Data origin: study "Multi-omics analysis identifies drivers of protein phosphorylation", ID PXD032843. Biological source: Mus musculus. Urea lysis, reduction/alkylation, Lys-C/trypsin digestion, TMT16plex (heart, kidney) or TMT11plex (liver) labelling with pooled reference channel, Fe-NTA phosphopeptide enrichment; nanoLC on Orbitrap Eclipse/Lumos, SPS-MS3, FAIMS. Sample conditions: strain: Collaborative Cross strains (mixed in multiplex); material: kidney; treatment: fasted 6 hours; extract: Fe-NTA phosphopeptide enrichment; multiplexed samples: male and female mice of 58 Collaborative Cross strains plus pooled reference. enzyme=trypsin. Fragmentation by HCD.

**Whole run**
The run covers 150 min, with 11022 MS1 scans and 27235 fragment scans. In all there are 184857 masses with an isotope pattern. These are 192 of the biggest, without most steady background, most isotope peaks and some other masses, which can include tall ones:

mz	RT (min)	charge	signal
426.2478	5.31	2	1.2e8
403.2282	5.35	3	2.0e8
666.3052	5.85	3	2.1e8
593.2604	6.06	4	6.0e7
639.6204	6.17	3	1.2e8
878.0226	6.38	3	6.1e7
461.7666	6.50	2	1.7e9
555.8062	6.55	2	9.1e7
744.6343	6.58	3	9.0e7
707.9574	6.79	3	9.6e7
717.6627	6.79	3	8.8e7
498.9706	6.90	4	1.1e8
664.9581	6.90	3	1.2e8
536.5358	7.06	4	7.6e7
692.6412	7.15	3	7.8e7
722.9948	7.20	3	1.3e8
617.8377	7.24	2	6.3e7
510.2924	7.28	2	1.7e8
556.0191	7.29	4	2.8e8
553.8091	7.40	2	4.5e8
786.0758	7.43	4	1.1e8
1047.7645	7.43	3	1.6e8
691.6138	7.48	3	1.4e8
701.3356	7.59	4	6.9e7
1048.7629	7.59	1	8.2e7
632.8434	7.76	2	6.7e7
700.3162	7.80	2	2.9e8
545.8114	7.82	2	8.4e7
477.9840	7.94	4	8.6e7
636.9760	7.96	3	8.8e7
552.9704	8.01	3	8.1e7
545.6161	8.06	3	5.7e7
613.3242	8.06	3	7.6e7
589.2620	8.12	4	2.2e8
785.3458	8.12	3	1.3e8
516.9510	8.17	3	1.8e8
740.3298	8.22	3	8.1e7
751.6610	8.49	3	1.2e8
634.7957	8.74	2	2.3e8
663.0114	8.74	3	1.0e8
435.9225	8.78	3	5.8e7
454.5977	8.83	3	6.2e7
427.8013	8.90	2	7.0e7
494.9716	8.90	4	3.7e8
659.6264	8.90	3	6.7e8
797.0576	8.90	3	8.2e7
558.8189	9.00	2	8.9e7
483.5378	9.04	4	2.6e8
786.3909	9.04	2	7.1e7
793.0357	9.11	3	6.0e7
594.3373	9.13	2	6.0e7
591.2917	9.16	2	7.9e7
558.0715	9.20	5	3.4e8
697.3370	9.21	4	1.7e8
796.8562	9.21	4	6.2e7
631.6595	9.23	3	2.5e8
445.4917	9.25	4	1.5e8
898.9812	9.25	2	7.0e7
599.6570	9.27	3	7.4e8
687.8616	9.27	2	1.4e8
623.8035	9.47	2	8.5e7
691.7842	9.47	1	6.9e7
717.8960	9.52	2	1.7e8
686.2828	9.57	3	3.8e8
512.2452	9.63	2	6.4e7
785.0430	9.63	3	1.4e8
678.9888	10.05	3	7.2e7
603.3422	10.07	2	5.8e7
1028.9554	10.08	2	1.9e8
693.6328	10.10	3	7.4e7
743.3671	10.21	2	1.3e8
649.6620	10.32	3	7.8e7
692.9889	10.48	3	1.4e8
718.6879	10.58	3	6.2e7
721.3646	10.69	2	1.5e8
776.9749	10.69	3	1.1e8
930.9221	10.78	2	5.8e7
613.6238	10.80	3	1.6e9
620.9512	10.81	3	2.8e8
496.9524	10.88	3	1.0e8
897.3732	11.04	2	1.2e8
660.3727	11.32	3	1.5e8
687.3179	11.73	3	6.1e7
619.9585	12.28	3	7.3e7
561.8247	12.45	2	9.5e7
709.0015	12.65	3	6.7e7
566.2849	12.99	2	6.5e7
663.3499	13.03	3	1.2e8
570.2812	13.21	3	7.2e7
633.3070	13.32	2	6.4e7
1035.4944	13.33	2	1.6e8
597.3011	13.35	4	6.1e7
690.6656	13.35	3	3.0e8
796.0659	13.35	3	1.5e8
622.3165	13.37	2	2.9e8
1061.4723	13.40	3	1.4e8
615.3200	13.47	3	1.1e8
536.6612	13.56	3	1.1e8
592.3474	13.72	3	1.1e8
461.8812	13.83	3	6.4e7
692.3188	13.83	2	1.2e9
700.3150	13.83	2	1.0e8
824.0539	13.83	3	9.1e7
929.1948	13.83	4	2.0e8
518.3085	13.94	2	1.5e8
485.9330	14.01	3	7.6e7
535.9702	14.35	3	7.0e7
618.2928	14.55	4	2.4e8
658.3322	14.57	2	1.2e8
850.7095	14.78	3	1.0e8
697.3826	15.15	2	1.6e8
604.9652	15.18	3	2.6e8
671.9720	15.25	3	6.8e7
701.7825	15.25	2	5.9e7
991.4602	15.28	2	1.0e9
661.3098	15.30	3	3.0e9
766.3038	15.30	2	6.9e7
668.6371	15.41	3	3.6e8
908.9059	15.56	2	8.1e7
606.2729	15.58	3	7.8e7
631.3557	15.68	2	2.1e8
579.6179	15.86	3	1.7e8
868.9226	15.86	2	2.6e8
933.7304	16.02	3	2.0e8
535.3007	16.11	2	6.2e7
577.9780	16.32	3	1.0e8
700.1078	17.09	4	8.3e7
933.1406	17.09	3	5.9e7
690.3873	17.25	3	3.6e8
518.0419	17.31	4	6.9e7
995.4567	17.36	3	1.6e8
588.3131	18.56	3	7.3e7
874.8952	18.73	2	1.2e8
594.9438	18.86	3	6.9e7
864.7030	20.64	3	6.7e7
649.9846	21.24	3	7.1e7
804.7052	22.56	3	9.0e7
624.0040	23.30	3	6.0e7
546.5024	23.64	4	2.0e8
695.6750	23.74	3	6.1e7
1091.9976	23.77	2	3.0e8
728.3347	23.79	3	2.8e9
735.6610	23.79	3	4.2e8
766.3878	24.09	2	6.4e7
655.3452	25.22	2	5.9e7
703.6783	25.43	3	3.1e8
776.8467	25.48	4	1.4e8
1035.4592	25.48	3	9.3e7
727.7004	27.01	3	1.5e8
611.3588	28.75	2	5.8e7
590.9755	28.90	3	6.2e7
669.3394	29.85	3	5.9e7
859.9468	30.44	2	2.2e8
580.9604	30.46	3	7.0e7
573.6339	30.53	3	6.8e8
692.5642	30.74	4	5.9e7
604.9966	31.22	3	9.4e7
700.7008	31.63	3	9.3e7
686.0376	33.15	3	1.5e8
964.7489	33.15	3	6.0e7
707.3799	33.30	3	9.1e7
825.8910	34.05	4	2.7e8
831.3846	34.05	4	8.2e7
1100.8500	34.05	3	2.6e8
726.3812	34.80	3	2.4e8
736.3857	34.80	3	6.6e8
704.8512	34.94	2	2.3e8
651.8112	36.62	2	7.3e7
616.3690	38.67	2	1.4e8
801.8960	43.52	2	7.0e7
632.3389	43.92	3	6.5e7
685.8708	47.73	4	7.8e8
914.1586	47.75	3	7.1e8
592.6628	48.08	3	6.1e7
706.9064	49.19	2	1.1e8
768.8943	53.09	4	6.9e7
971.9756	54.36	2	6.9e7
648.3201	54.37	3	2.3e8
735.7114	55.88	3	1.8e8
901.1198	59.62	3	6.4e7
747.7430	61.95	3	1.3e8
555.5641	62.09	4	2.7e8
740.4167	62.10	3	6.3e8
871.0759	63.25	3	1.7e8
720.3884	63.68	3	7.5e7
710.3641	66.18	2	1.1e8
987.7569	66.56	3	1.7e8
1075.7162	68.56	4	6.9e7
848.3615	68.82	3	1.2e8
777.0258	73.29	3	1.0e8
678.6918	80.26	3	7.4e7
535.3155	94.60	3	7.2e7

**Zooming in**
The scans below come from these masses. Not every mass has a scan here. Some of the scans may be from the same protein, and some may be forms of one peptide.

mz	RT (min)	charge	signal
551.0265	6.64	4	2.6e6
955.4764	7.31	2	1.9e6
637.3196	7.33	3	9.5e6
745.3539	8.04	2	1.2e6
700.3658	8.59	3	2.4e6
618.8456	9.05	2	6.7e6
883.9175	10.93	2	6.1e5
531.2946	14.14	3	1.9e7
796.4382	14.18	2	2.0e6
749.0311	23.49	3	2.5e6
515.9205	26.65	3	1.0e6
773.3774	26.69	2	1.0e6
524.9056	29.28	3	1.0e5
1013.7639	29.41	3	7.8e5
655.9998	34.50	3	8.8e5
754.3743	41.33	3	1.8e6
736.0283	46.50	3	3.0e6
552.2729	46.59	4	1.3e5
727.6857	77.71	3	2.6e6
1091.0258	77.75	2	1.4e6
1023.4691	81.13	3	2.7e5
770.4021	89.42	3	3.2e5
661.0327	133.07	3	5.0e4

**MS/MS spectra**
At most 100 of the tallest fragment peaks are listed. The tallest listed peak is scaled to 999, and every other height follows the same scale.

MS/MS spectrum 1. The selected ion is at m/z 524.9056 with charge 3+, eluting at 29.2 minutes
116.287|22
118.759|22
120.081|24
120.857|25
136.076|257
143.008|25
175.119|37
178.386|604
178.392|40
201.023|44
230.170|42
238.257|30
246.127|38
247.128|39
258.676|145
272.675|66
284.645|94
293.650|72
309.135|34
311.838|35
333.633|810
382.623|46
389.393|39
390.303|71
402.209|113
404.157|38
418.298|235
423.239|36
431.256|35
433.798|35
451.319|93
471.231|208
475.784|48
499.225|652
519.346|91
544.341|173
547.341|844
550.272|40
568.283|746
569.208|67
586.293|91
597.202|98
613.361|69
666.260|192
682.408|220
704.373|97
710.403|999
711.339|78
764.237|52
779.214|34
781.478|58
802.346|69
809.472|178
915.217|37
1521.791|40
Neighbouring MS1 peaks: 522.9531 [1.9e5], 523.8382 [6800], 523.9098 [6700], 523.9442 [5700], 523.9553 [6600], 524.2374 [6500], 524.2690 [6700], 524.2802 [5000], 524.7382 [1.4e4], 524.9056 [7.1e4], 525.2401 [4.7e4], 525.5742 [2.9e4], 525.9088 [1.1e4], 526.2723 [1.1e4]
Rank 1: (tmtpro)-LEYVPS(ph)SAS(ph)R, 55%; (tmtpro)-LEYVPS(ph)S(ph)ASR, 40%
Positional isomers that this scan does not fully resolve.
Protein: Protein FAM83H (Fam83h, Q148V8)
Fragment ions (best match): 136.076 Imm-Y, 175.119 y1, 333.633 y6-H3PO4^2, 382.623 y6^2, 390.303 a1, 402.209 y4-H3PO4, 418.298 b1, 519.346 a2, 547.341 b2, 569.208 y5-H3PO4, 666.260 y6-H3PO4, 682.408 a3, 710.403 b3, 764.237 y6, 781.478 a4, 809.472 b4

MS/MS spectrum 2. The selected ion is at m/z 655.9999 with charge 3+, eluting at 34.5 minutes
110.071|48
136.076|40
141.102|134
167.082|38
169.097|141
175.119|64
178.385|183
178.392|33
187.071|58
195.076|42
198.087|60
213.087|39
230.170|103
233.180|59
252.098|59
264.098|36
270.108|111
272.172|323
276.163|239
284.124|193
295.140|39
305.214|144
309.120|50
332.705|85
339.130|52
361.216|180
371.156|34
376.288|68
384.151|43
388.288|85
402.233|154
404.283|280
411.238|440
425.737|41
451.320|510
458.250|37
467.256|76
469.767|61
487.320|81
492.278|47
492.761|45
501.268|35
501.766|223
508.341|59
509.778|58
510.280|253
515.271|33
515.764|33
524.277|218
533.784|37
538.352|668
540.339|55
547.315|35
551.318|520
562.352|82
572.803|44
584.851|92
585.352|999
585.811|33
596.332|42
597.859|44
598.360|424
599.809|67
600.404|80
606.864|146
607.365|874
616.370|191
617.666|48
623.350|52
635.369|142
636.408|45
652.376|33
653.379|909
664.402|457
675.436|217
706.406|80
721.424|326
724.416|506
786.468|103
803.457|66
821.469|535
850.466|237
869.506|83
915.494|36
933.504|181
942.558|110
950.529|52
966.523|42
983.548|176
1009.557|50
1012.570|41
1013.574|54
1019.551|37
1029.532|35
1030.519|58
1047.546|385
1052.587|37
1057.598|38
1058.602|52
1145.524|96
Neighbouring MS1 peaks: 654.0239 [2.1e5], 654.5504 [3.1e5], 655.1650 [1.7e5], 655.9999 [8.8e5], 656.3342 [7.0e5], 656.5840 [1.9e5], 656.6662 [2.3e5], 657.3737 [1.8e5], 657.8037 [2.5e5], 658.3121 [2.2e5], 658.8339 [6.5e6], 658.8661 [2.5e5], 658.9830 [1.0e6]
Rank 1: (tmtpro)-VM(ox)LGET(ph)NPADSK(tmtpro), 99%
Protein: Nucleoside diphosphate kinase B (Nme2, Q01768) (or a close relative)
Fragment ions: 141.102 PA-CO internal, 169.097 PA internal, 187.071 GE internal, 284.124 PAD internal, 305.214 cleaved tag, 371.156 PADS internal, 376.288 a1, 402.233 y5-H2O^2, 404.283 b1, 411.238 y5^2, 451.320 y1, 487.320 b2-CH4SO, 509.778 y7-H3PO4^2, 538.352 y2, 551.318 b2, 600.404 b3-CH4SO, 635.369 y3-H2O, 636.408 a3, 653.379 y3, 664.402 b3, 706.406 y4-H2O, 721.424 b4, 724.416 y4, 786.468 b5-CH4SO, 803.457 y5-H2O, 821.469 y5, 850.466 b5, 933.504 b6-H3PO4, 1047.546 b7-H3PO4, 1145.524 b7

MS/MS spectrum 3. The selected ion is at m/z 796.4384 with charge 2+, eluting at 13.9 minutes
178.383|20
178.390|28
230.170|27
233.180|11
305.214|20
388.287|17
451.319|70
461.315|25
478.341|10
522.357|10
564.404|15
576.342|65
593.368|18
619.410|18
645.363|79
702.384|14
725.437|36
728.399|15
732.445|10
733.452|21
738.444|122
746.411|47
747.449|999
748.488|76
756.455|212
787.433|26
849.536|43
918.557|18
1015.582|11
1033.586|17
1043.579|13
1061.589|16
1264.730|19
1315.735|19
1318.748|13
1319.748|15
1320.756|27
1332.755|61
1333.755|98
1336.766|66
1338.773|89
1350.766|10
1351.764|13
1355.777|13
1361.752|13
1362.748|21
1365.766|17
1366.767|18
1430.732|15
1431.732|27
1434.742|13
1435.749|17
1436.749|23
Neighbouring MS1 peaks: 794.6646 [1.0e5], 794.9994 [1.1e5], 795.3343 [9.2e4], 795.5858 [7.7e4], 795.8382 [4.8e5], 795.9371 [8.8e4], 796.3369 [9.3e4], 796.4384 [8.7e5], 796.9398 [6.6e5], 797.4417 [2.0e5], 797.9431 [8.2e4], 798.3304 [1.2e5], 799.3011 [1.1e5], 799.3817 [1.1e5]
Rank 1: (tmtpro)-RDS(ph)TPSLK(tmtpro), 95%; (tmtpro)-RDST(ph)PSLK(tmtpro), 5%
Positional isomers that this scan does not fully resolve.
Protein: Low density lipoprotein receptor adapter protein 1 (Ldlrap1, Q8C142)
Fragment ions (best match): 305.214 cleaved tag, 451.319 y1, 461.315 b1, 564.404 y2, 576.342 b2, 645.363 b3-H3PO4, 746.411 b4-H3PO4, 747.449 prec-H3PO4^2, 748.488 y4, 787.433 prec-H2O^2, 849.536 y5, 918.557 y6-H3PO4, 1033.586 y7-H3PO4, 1043.579 b7-H3PO4

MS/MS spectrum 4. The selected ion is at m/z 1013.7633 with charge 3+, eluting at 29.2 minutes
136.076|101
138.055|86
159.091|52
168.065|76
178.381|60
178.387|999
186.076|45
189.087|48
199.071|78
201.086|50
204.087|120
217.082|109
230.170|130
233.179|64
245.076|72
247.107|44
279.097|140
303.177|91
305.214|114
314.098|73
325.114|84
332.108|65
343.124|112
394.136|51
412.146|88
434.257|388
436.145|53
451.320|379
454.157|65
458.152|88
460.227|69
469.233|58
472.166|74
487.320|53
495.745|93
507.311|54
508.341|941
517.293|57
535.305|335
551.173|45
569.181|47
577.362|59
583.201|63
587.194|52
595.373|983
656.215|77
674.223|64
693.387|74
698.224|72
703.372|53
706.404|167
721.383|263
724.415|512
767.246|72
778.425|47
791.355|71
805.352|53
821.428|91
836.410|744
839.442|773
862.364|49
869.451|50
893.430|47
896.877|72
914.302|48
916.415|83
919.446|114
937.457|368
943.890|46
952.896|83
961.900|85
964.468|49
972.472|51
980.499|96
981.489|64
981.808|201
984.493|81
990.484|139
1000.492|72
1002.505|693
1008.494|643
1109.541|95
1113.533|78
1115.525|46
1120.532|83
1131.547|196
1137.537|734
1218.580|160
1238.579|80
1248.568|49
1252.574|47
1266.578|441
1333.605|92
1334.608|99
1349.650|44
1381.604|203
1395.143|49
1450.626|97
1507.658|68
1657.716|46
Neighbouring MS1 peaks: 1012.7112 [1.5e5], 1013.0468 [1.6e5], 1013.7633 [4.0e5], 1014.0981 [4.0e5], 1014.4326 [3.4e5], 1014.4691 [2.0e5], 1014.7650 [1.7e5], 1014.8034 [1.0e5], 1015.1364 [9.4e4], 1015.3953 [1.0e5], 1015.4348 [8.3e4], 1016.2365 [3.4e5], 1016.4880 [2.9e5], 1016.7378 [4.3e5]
Rank 1: (tmtpro)-ETWDTAEEDS(ph)GTDSEYDESGK(tmtpro), 65%; (tmtpro)-ETWDTAEEDSGT(ph)DSEYDESGK(tmtpro), 30%
Positional isomers that this scan does not fully resolve.
Protein: Ubiquitin carboxyl-terminal hydrolase 47 (Usp47, Q8BY87)
Fragment ions (best match): 136.076 Imm-Y, 159.091 Imm-W, 189.087 DT-CO internal, 199.071 DT-H2O internal, 201.086 AE internal, 217.082 DT internal, 245.076 ED internal, 279.097 YD internal, 305.214 cleaved tag, 314.098 DSE-H2O internal, 332.108 DSE internal, 434.257 b1, 451.320 y1, 507.311 a2, 508.341 y2, 517.293 b2-H2O, 535.305 b2, 577.362 y3-H2O, 595.373 y3, 693.387 a3, 703.372 b3-H2O, 706.404 y4-H2O, 721.383 b3, 724.415 y4, 821.428 y5-H2O, 836.410 b4, 839.442 y5, 919.446 b5-H2O, 937.457 b5, 980.499 a6, 981.489 a6 iso1, 984.493 y6-H2O, 990.484 b6-H2O, 1002.505 y6, 1008.494 b6, 1109.541 a7, 1113.533 y7-H2O, 1131.547 y7, 1137.537 b7, 1218.580 y8, 1238.579 a8, 1248.568 b8-H2O, 1266.578 b8, 1333.605 y9, 1334.608 y9 iso1, 1381.604 b9, 1450.626 b10-H3PO4, 1507.658 b11-H3PO4

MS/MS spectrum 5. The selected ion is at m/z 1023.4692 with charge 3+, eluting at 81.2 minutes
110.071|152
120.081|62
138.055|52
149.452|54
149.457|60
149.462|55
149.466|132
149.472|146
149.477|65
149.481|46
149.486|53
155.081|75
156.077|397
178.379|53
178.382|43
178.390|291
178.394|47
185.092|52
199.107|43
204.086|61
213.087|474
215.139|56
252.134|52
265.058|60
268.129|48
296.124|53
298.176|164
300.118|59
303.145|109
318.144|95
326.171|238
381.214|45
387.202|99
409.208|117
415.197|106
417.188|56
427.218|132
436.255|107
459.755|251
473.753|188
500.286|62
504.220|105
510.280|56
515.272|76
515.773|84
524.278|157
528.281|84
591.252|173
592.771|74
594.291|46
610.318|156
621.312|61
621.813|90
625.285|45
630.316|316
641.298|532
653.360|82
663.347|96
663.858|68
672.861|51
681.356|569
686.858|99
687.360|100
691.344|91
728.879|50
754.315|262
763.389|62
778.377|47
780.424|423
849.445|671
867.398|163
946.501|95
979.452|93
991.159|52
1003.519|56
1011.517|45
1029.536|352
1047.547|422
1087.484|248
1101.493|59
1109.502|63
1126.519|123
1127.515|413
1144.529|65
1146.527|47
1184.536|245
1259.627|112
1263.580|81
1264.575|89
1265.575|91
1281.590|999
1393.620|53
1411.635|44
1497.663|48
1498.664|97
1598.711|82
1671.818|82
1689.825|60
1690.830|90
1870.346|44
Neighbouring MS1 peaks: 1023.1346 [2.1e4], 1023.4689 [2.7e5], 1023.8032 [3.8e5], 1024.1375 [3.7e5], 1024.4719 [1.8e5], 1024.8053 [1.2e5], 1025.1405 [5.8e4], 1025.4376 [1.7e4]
Rank 1: (tmtpro)-MSSAVS(ph)PTPDITSEPPGYIYSSNFH, 99%
Protein: a variant or close relative of Sorbin and SH3 domain-containing protein 1 (Sorbs1, Q62417)
Fragment ions: 110.071 Imm-H, 120.081 Imm-F, 155.081 PG internal, 156.077 y1, 185.092 PD-CO internal, 199.107 PT internal, 213.087 PD internal, 215.139 IT internal, 252.134 PPG internal, 265.058 S(ph)P internal, 303.145 y2, 318.144 PGY internal, 326.171 PDI internal, 415.197 PPGY internal, 417.188 y3, 427.218 TPDI internal, 436.255 b1, 504.220 y4, 524.278 PTPDI internal, 528.281 PPGYI internal, 591.252 y5, 592.771 y10^2, 594.291 PGYIY internal, 610.318 b3, 641.298 y11^2, 653.360 a4, 663.347 b4-H2O, 681.356 b4, 691.344 PPGYIY internal, 754.315 y6, 780.424 b5, 849.445 b6-H3PO4, 867.398 y7, 946.501 b7-H3PO4, 1047.547 b8-H3PO4, 1087.484 y9, 1127.515 b8-H2O, 1184.536 y10, 1259.627 b10-H3PO4, 1263.580 y11-H2O, 1264.575 y11-H2O iso1, 1265.575 y11-H2O iso2, 1281.590 y11, 1497.663 y13, 1598.711 y14, 1689.825 b14-H3PO4, 1690.830 b14-H3PO4 iso1

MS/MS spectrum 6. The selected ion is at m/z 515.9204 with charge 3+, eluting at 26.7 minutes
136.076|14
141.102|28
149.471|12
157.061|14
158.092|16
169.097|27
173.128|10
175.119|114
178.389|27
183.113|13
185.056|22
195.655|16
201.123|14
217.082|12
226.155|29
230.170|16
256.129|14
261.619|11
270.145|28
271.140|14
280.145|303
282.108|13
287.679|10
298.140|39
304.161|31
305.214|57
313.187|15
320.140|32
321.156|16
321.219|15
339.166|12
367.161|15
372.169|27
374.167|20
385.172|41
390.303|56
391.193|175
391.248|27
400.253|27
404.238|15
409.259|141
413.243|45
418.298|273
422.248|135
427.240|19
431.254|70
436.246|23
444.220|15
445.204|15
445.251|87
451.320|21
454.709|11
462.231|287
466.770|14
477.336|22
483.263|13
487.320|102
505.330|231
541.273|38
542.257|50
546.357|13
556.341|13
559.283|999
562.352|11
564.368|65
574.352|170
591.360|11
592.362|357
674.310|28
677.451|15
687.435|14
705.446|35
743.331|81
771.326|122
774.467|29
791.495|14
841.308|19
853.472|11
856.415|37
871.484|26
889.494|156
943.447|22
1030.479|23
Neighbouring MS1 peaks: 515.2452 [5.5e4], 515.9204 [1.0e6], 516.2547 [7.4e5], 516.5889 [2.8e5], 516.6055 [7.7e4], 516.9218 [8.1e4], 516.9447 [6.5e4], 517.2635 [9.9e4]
Rank 1: (tmtpro)-LSSLS(ph)DPASER, 99%
Protein: a variant or close relative of Sorbin and SH3 domain-containing protein 1 (Sorbs1, Q62417)
Fragment ions: 141.102 PA-CO internal, 158.092 y1-NH3, 169.097 PA internal, 173.128 SL-CO internal, 175.119 y1, 183.113 SL-H2O internal, 201.123 SL internal, 217.082 SE internal, 256.129 PAS internal, 271.140 y5-H2O^2, 280.145 y5^2, 304.161 y2, 305.214 cleaved tag, 372.169 y7-H3PO4^2, 374.167 y3-NH3, 385.172 PASE internal, 390.303 a1, 391.193 y3, 418.298 b1, 444.220 y4-H2O, 445.204 y4-NH3, 462.231 y4, 477.336 a2, 483.263 prec-H3PO4^3, 487.320 b2-H2O, 505.330 b2, 541.273 y5-H2O, 542.257 y5-NH3, 559.283 y5, 564.368 a3, 574.352 b3-H2O, 592.362 b3, 674.310 y6, 677.451 a4, 687.435 b4-H2O, 705.446 b4, 743.331 y7-H3PO4, 774.467 b5-H3PO4, 841.308 y7, 856.415 y8-H3PO4, 889.494 b6-H3PO4, 943.447 y9-H3PO4, 1030.479 y10-H3PO4

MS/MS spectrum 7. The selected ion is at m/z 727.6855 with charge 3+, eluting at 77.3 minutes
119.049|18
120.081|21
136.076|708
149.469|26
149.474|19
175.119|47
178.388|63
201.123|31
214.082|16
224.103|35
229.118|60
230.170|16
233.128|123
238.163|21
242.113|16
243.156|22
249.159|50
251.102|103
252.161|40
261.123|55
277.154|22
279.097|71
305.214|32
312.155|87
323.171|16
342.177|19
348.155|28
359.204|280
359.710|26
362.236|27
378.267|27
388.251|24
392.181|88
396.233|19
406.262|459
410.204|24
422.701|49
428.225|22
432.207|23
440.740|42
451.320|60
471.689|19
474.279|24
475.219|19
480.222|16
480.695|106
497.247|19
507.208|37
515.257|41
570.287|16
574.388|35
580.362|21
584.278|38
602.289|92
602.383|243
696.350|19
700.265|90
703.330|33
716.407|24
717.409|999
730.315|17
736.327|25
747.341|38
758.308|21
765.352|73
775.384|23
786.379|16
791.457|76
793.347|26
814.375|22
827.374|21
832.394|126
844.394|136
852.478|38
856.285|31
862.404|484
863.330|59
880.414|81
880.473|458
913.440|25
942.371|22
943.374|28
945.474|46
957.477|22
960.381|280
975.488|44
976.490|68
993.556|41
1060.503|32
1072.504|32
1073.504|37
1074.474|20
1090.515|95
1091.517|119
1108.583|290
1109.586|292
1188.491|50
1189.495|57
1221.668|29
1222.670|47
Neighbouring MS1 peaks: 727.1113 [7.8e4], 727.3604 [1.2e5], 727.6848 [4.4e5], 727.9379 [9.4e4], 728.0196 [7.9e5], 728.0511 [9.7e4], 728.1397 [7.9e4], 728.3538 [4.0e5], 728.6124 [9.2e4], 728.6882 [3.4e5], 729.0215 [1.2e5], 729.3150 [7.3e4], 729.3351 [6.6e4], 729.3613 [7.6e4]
Rank 1: (tmtpro)-TPVDYIDLPYSSS(ph)PSR, 90%; (tmtpro)-TPVDYIDLPYSS(ph)SPSR, 5%
Positional isomers that this scan does not fully resolve.
Protein: Sorbin and SH3 domain-containing protein 1 (Sorbs1, Q62417)
Fragment ions (best match): 136.076 Imm-Y, 175.119 y1, 201.123 ID-CO internal, 229.118 ID internal, 233.128 PY-CO internal, 249.159 YI-CO internal, 251.102 YS internal, 261.123 PY internal, 277.154 YI internal, 279.097 DY internal, 305.214 cleaved tag, 312.155 PVD internal, 342.177 y3-NH3, 348.155 PYS internal, 359.204 y3, 378.267 a1, 392.181 DYI internal, 406.262 b1, 428.225 y4-H3PO4, 471.689 y8-H2O^2, 475.219 PVDY internal, 480.695 y8^2, 507.208 DYID internal, 515.257 y5-H3PO4, 574.388 a3, 602.289 y6-H3PO4, 602.383 b3, 700.265 y6, 703.330 PVDYID internal, 717.409 b4, 765.352 y7-H3PO4, 852.478 a5, 862.404 y8-H3PO4, 863.330 y7, 880.473 b5, 942.371 y8-H2O, 960.381 y8, 975.488 y9-H3PO4, 993.556 b6, 1090.515 y10-H3PO4, 1091.517 y10-H3PO4 iso1, 1108.583 b7, 1109.586 b7 iso1, 1188.491 y10, 1189.495 y10 iso1, 1221.668 b8

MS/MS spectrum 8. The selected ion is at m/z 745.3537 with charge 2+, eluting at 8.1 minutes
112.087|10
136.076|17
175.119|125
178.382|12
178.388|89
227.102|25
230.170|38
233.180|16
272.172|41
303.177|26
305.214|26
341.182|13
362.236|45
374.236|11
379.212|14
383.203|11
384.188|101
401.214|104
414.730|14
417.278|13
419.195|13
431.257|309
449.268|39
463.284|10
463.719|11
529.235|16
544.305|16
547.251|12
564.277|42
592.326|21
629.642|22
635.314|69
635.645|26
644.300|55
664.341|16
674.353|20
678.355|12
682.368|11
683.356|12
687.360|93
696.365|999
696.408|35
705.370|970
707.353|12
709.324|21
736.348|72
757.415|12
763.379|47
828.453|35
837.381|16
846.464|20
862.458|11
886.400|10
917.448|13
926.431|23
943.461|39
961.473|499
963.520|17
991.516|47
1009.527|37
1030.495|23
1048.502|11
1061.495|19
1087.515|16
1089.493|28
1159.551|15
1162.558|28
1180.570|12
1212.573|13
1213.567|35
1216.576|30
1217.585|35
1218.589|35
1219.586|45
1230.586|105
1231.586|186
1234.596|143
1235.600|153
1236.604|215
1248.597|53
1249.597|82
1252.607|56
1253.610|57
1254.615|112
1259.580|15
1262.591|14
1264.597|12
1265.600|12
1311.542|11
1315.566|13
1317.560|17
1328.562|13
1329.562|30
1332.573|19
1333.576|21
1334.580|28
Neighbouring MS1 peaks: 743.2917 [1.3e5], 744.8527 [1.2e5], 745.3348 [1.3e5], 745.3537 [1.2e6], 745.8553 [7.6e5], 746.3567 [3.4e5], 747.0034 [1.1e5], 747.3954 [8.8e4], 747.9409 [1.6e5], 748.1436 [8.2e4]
Rank 1: (tmtpro)-GS(ph)PTQAYPER, 99%
Protein: Protein FAM83H (Fam83h, Q148V8)
Fragment ions: 112.087 Imm-R-NH3, 136.076 Imm-Y, 175.119 y1, 227.102 PE internal, 305.214 cleaved tag, 362.236 b1, 383.203 y3-H2O, 384.188 y3-NH3, 401.214 y3, 431.257 b2-H3PO4, 529.235 b2, 547.251 y4-NH3, 564.277 y4, 635.314 y5, 696.365 prec-H3PO4^2, 709.324 b4-H2O, 736.348 prec-H2O^2, 757.415 b5-H3PO4, 763.379 y6, 828.453 b6-H3PO4, 837.381 b5-H2O, 926.431 b6, 943.461 y8-H2O, 961.473 y8, 991.516 b7-H3PO4, 1030.495 y9-H3PO4, 1061.495 a7, 1089.493 b7

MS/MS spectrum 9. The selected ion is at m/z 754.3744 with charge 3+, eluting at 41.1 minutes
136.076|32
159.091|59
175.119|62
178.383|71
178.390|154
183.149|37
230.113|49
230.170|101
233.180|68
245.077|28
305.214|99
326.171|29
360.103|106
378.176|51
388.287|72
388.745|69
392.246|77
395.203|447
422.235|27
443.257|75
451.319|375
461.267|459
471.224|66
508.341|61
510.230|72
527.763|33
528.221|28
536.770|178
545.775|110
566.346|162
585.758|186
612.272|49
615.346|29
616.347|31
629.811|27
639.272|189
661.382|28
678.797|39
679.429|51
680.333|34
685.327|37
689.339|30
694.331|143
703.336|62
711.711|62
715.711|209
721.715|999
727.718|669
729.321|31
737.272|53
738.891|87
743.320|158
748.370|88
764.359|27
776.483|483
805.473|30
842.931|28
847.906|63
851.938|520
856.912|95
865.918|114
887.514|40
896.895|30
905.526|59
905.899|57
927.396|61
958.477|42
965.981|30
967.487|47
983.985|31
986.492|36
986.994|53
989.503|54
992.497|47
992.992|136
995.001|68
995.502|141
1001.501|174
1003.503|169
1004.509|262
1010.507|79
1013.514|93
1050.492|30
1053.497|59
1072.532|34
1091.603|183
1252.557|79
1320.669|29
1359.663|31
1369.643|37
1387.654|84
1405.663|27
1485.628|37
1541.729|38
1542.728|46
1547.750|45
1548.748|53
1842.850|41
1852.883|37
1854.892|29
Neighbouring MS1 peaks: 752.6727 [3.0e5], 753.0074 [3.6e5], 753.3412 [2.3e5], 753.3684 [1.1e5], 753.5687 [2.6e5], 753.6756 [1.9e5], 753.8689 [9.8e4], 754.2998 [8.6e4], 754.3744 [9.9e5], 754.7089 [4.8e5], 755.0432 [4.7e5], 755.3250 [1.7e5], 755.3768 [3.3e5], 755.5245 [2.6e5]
Rank 1: (tmtpro)-SS(ph)PERNDWEPLDK(tmtpro), 99%
Protein: Sorbin and SH3 domain-containing protein 1 (Sorbs1, Q62417)
Fragment ions: 159.091 Imm-W, 305.214 cleaved tag, 326.171 PLD internal, 388.745 y4^2, 392.246 b1, 422.235 b5-H3PO4^2, 451.319 y1, 461.267 b2-H3PO4, 471.224 b5^2, 536.770 b7-H3PO4^2, 566.346 y2, 585.758 b7^2, 612.272 PERND internal, 629.811 b8-H3PO4^2, 678.797 b8^2, 679.429 y3, 694.331 b9-H3PO4^2, 721.715 prec-H3PO4^3, 738.891 y9^2, 743.320 b9^2, 748.370 prec-H2O^3, 776.483 y4, 842.931 y11-H2O^2, 851.938 y11^2, 856.912 b12-H3PO4^2, 887.514 y5-H2O, 896.895 b12-H2O^2, 905.526 y5, 905.899 b12^2, 1072.532 b7-H3PO4, 1091.603 y6, 1320.669 y8, 1387.654 b9-H3PO4, 1485.628 b9

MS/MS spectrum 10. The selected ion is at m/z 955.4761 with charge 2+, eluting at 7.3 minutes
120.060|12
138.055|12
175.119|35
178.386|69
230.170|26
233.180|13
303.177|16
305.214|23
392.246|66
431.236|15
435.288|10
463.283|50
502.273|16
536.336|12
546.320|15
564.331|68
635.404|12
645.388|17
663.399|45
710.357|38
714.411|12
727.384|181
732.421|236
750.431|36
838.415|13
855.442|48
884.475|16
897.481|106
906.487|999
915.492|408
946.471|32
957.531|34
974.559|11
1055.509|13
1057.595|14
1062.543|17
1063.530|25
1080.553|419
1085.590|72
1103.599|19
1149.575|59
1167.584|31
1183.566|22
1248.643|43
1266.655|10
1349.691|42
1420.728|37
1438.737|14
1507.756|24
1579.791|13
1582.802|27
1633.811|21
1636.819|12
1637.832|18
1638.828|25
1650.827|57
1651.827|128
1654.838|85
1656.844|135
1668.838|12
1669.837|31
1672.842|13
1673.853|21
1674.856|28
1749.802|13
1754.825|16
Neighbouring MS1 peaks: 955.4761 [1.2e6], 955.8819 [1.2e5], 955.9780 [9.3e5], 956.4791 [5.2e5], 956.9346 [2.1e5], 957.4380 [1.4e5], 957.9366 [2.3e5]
Rank 1: (tmtpro)-SATVS(ph)PQQPQAQQR, 99%
Protein: Sorbin and SH3 domain-containing protein 1 (Sorbs1, Q62417)
Fragment ions: 175.119 y1, 303.177 y2, 305.214 cleaved tag, 392.246 b1, 431.236 y3, 435.288 a2, 463.283 b2, 502.273 y4, 536.336 a3, 546.320 b3-H2O, 564.331 b3, 635.404 a4, 645.388 b4-H2O, 663.399 b4, 710.357 y6-NH3, 727.384 y6, 732.421 b5-H3PO4, 838.415 y7-NH3, 855.442 y7, 906.487 prec-H3PO4^2, 946.471 prec-H2O^2, 957.531 b7-H3PO4, 1055.509 b7, 1063.530 y9-NH3, 1080.553 y9, 1085.590 b8-H3PO4, 1149.575 y10-H3PO4, 1183.566 b8, 1248.643 y11-H3PO4, 1349.691 y12-H3PO4, 1420.728 y13-H3PO4

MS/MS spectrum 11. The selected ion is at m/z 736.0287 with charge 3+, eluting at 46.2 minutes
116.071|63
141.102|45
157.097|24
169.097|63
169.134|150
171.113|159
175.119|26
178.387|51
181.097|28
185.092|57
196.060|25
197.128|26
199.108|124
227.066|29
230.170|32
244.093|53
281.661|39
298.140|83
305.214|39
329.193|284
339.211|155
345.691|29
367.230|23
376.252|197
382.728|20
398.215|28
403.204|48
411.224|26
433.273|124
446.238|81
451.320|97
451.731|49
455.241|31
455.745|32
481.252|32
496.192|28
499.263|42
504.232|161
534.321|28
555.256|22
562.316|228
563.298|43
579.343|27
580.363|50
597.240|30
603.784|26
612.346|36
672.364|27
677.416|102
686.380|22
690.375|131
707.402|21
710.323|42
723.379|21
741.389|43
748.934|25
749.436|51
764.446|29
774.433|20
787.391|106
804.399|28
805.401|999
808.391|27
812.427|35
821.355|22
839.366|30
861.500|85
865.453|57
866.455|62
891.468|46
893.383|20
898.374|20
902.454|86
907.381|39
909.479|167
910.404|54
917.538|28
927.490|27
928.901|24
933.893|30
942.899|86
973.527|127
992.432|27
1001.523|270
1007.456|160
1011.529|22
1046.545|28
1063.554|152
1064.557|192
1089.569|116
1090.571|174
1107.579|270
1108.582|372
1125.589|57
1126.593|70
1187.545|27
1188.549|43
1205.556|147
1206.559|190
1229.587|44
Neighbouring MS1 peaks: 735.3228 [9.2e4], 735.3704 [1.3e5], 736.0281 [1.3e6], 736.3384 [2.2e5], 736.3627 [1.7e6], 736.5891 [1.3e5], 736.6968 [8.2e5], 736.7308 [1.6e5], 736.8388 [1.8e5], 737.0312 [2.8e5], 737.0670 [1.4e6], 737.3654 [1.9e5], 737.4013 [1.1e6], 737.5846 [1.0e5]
Rank 1: (tmtpro)-AGEQDPVPTPAELTS(ph)PGR, 98%
Protein: Sorbin and SH3 domain-containing protein 1 (Sorbs1, Q62417)
Fragment ions: 141.102 PA-CO internal, 169.097 PA internal, 169.134 PV-CO internal, 171.113 PT-CO internal, 175.119 y1, 181.097 PT-H2O internal, 197.128 PV internal, 199.108 PT internal, 244.093 QD internal, 298.140 PAE internal, 305.214 cleaved tag, 329.193 y3, 376.252 b1, 398.215 y4-H3PO4, 411.224 PAEL internal, 433.273 b2, 455.241 y9-H3PO4^2, 455.745 y9-H3PO4^2 iso1, 496.192 y4, 499.263 y5-H3PO4, 504.232 y9^2, 534.321 a3, 562.316 b3, 597.240 y5, 612.346 y6-H3PO4, 672.364 b4-H2O, 690.375 b4, 710.323 y6, 741.389 y7-H3PO4, 787.391 b5-H2O, 805.401 b5, 812.427 y8-H3PO4, 821.355 y7-H2O, 839.366 y7, 893.383 y8-NH3, 902.454 b6, 909.479 y9-H3PO4, 910.404 y8, 973.527 a7, 1001.523 b7, 1007.456 y9, 1107.579 y11-H3PO4, 1108.582 y11-H3PO4 iso1, 1187.545 y11-H2O, 1205.556 y11, 1206.559 y11 iso1

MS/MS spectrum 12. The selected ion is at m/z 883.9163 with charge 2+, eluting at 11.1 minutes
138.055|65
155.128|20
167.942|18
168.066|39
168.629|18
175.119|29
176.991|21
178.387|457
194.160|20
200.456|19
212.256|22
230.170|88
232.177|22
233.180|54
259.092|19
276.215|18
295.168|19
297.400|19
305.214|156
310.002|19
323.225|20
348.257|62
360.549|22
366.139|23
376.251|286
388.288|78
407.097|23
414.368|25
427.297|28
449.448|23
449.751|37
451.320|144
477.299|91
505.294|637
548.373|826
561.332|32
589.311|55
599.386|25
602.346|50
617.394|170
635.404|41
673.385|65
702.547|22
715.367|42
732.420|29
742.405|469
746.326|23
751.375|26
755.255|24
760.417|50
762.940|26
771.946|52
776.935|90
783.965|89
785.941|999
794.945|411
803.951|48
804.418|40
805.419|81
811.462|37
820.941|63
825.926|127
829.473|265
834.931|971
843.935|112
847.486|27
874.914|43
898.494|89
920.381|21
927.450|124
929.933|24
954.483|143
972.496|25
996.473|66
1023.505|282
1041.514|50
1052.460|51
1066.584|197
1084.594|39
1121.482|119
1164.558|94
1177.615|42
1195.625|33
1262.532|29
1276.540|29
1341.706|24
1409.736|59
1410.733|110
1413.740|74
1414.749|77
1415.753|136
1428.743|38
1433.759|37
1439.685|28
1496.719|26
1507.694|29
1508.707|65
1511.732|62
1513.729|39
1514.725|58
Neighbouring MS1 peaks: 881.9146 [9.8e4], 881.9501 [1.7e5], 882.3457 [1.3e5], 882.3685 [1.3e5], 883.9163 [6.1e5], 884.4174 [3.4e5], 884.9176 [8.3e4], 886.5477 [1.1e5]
Rank 1: (tmtpro)-AEPAS(ph)PDS(ph)PK(tmtpro), 99%
Protein: Steroid hormone receptor ERR1 (Esrra, O08580)
Fragment ions: 305.214 cleaved tag, 348.257 a1, 376.251 b1, 451.320 y1, 477.299 a2, 505.294 b2, 548.373 y2, 602.346 b3, 617.394 y3-H3PO4, 673.385 b4, 715.367 y3, 732.420 y4-H3PO4, 742.405 b5-H3PO4, 829.473 y5-H3PO4, 834.931 prec-H3PO4^2, 874.914 prec-H2O^2, 927.450 y5, 954.483 b7-H3PO4, 996.473 y6-H3PO4, 1052.460 b7, 1121.482 b8-H3PO4, 1164.558 y8-H3PO4, 1262.532 y8

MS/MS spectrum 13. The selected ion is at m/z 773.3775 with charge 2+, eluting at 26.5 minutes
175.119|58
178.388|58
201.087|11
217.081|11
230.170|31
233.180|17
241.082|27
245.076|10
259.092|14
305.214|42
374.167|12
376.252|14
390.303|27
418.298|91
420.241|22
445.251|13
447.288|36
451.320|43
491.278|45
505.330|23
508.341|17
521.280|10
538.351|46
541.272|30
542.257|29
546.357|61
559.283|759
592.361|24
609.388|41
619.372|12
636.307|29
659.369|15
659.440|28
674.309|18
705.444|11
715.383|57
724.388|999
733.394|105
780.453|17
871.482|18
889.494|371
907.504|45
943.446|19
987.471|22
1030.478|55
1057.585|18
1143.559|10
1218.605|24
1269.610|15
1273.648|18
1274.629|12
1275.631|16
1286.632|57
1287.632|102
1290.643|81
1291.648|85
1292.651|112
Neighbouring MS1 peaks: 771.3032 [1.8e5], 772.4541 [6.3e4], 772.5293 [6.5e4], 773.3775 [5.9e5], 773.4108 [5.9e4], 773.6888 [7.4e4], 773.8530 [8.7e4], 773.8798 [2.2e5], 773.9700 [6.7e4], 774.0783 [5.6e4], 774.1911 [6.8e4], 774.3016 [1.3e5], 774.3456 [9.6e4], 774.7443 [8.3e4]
The same neutral mass as scan 6, at another charge and at about the same time. Shared peaks include that scan's b1, b2, b3, b4, y1, y5 and y6.
Rank 1: (tmtpro)-LSSLS(ph)DPASER, 99%
Protein: a variant or close relative of Sorbin and SH3 domain-containing protein 1 (Sorbs1, Q62417)
Fragment ions: 175.119 y1, 217.081 SE internal, 305.214 cleaved tag, 374.167 y3-NH3, 390.303 a1, 418.298 b1, 505.330 b2, 541.272 y5-H2O, 542.257 y5-NH3, 559.283 y5, 592.361 b3, 674.309 y6, 705.444 b4, 724.388 prec-H3PO4^2, 889.494 b6-H3PO4, 943.446 y9-H3PO4, 987.471 b6, 1030.478 y10-H3PO4, 1057.585 b8-H3PO4, 1273.648 b10-H3PO4

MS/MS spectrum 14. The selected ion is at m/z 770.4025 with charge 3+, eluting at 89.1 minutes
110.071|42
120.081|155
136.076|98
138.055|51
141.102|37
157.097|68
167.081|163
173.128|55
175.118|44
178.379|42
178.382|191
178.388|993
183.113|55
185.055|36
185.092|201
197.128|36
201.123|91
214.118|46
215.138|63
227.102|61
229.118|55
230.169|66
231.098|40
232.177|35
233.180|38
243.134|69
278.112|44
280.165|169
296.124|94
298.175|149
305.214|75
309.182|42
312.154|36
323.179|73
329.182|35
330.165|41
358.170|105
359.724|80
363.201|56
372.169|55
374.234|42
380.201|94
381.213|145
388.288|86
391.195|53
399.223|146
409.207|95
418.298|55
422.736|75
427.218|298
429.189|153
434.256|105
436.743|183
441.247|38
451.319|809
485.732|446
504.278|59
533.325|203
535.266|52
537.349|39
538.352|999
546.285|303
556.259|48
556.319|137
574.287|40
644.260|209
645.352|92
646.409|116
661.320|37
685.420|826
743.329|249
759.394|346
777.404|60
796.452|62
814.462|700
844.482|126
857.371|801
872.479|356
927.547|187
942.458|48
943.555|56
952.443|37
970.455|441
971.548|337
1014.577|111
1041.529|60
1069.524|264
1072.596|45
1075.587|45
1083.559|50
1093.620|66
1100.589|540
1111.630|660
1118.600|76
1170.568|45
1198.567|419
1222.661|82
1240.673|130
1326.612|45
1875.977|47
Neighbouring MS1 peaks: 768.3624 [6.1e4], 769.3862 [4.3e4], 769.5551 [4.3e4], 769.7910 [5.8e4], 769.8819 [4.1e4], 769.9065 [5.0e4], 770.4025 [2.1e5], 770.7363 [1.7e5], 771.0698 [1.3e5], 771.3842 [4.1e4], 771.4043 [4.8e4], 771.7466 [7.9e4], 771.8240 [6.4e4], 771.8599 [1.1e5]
Rank 1: (tmtpro)-S(ph)GDVNLVEPSLEFSK(tmtpro), 99%
Protein: Phosphatidylinositol 3-kinase C2 domain-containing subunit gamma (Pik3c2g, O70167)
Fragment ions: 120.081 Imm-F, 157.097 PS-CO internal, 167.081 PS-H2O internal, 173.128 SL-CO internal, 183.113 SL-H2O internal, 185.092 PS internal, 201.123 SL internal, 214.118 VN internal, 215.138 LE-CO internal, 227.102 EP internal, 229.118 VE internal, 243.134 LE internal, 280.165 PSL-H2O internal, 298.175 PSL internal, 305.214 cleaved tag, 312.154 SLE-H2O internal, 330.165 SLE internal, 399.223 y4-NH3^2, 427.218 EPSL internal, 451.319 y1, 538.352 y2, 546.285 b3-H3PO4, 556.319 y7^2, 574.287 PSLEF internal, 644.260 b3, 645.352 b4-H3PO4, 661.320 PSLEFS internal, 685.420 y3, 743.329 b4, 759.394 b5-H3PO4, 796.452 y4-H2O, 814.462 y4, 857.371 b5, 872.479 b6-H3PO4, 927.547 y5, 942.458 a6, 952.443 b6-H2O, 970.455 b6, 971.548 b7-H3PO4, 1014.577 y6, 1041.529 a7, 1069.524 b7, 1093.620 y7-H2O, 1100.589 b8-H3PO4, 1111.630 y7, 1170.568 a8, 1198.567 b8, 1222.661 y8-H2O, 1240.673 y8

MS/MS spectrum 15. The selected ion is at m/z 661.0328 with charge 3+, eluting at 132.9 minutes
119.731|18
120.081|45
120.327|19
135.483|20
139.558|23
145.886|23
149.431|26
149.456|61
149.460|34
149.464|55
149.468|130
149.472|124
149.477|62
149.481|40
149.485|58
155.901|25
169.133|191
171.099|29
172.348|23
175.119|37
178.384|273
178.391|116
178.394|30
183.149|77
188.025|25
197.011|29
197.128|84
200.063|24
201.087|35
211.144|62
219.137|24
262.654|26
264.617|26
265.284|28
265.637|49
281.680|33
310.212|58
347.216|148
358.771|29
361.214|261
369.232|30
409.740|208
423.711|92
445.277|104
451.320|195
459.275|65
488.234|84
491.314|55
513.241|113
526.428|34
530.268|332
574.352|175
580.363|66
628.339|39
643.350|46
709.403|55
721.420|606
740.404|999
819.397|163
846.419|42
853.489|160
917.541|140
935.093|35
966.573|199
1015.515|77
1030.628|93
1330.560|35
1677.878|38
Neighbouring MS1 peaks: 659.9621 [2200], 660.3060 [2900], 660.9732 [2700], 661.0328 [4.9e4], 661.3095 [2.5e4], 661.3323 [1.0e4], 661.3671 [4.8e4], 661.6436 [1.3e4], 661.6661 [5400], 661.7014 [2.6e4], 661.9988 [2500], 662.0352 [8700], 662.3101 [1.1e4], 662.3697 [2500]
Rank 1: (tmtpro)-SVT(ph)FPVLLPIPGSNR, 95%
Protein: Trafficking protein, kinesin binding 2 (Trak2, Q6P9N8)
Fragment ions: 120.081 Imm-F, 169.133 PV-CO internal, 175.119 y1, 183.149 LP-CO internal, 197.128 PV internal, 211.144 LP internal, 265.637 y5^2, 310.212 PVL internal, 491.314 b2, 513.241 y5-NH3, 530.268 y5, 574.352 b3-H3PO4, 643.350 y6, 721.420 b4-H3PO4, 740.404 y7, 819.397 b4, 853.489 y8, 917.541 b6-H3PO4, 966.573 y9, 1015.515 b6, 1030.628 b7-H3PO4

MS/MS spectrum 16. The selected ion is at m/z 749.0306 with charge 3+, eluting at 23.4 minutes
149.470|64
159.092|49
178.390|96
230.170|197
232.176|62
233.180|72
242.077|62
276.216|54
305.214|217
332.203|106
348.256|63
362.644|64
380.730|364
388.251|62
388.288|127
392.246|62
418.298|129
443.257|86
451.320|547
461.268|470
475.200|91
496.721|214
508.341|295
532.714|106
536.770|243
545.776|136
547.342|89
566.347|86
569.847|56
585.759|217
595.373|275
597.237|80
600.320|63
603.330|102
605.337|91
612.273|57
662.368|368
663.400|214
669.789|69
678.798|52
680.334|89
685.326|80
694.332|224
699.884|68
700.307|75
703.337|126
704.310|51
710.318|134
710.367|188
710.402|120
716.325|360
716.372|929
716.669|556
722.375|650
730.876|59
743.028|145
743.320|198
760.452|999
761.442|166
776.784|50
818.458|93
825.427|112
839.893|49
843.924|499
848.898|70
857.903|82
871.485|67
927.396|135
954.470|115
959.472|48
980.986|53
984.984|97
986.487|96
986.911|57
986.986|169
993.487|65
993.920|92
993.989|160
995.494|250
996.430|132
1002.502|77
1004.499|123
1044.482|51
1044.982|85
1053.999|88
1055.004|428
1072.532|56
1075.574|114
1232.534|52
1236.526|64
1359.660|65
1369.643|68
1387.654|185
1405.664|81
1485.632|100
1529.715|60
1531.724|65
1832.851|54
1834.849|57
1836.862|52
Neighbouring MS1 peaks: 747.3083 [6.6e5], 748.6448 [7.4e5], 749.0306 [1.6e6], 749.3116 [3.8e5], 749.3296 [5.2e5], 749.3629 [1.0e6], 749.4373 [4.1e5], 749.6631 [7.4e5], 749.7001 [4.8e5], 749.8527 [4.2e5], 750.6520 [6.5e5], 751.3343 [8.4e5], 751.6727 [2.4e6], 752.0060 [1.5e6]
Rank 1: (tmtpro)-SS(ph)PERNDWEPPDK(tmtpro), 99%
Protein: a variant or close relative of Sorbin and SH3 domain-containing protein 1 (Sorbs1, Q62417)
Fragment ions: 159.092 Imm-W, 305.214 cleaved tag, 332.203 y3^2, 380.730 y4^2, 392.246 b1, 451.320 y1, 461.268 b2-H3PO4, 536.770 b7-H3PO4^2, 566.347 y2, 585.759 b7^2, 612.273 PERND internal, 663.400 y3, 669.789 b8-H2O^2, 678.798 b8^2, 694.332 b9-H3PO4^2, 716.372 prec-H3PO4^3, 730.876 y9^2, 743.028 prec-H2O^3, 743.320 b9^2, 760.452 y4, 843.924 y11^2, 848.898 b12-H3PO4^2, 871.485 y5-H2O, 1072.532 b7-H3PO4, 1075.574 y6, 1387.654 b9-H3PO4, 1485.632 b9

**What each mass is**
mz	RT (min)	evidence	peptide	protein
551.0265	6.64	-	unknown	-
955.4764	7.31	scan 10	(tmtpro)-SATVS(ph)PQQPQAQQR	Sorbs1
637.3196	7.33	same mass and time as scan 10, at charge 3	(tmtpro)-SATVS(ph)PQQPQAQQR	Sorbs1
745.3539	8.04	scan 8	(tmtpro)-GS(ph)PTQAYPER	Fam83h
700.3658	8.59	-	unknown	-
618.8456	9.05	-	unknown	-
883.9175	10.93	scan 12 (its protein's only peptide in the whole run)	(tmtpro)-AEPAS(ph)PDS(ph)PK(tmtpro)	Esrra (rests on one peptide)
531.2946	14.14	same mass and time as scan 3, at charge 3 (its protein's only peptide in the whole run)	(tmtpro)-RDS(ph)TPSLK(tmtpro) (site uncertain)	Ldlrap1 (rests on one peptide)
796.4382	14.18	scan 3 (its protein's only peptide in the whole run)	(tmtpro)-RDS(ph)TPSLK(tmtpro) (site uncertain)	Ldlrap1 (rests on one peptide)
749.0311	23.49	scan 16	(tmtpro)-SS(ph)PERNDWEPPDK(tmtpro)	a variant or close relative of Sorbs1
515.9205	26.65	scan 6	(tmtpro)-LSSLS(ph)DPASER	a variant or close relative of Sorbs1
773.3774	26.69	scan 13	(tmtpro)-LSSLS(ph)DPASER	a variant or close relative of Sorbs1
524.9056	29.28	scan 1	(tmtpro)-LEYVPS(ph)SAS(ph)R (site uncertain)	Fam83h
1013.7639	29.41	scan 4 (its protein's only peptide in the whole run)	(tmtpro)-ETWDTAEEDS(ph)GTDSEYDESGK(tmtpro) (site uncertain)	Usp47 (rests on one peptide)
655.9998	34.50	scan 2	(tmtpro)-VM(ox)LGET(ph)NPADSK(tmtpro)	Nme2 (or a close relative)
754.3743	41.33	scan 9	(tmtpro)-SS(ph)PERNDWEPLDK(tmtpro)	Sorbs1
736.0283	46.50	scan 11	(tmtpro)-AGEQDPVPTPAELTS(ph)PGR	Sorbs1
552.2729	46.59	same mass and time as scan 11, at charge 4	(tmtpro)-AGEQDPVPTPAELTS(ph)PGR	Sorbs1
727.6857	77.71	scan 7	(tmtpro)-TPVDYIDLPYSSS(ph)PSR (site uncertain)	Sorbs1
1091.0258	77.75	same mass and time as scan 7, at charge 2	(tmtpro)-TPVDYIDLPYSSS(ph)PSR (site uncertain)	Sorbs1
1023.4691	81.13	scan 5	(tmtpro)-MSSAVS(ph)PTPDITSEPPGYIYSSNFH	a variant or close relative of Sorbs1
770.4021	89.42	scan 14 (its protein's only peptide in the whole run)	(tmtpro)-S(ph)GDVNLVEPSLEFSK(tmtpro)	Pik3c2g (rests on one peptide)
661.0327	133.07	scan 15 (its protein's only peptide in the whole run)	(tmtpro)-SVT(ph)FPVLLPIPGSNR	Trak2 (rests on one peptide)

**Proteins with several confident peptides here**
- Scans 1 and 8: 2 peptides of Protein FAM83H (Fam83h, Q148V8). These scans cover residues 507-516 and 903-912 of its 1209 residues.
- Scans 5, 6, 7, 9, 10, 11, 13 and 16: 7 peptides of Sorbin and SH3 domain-containing protein 1 (Sorbs1, Q62417) or of its close relatives.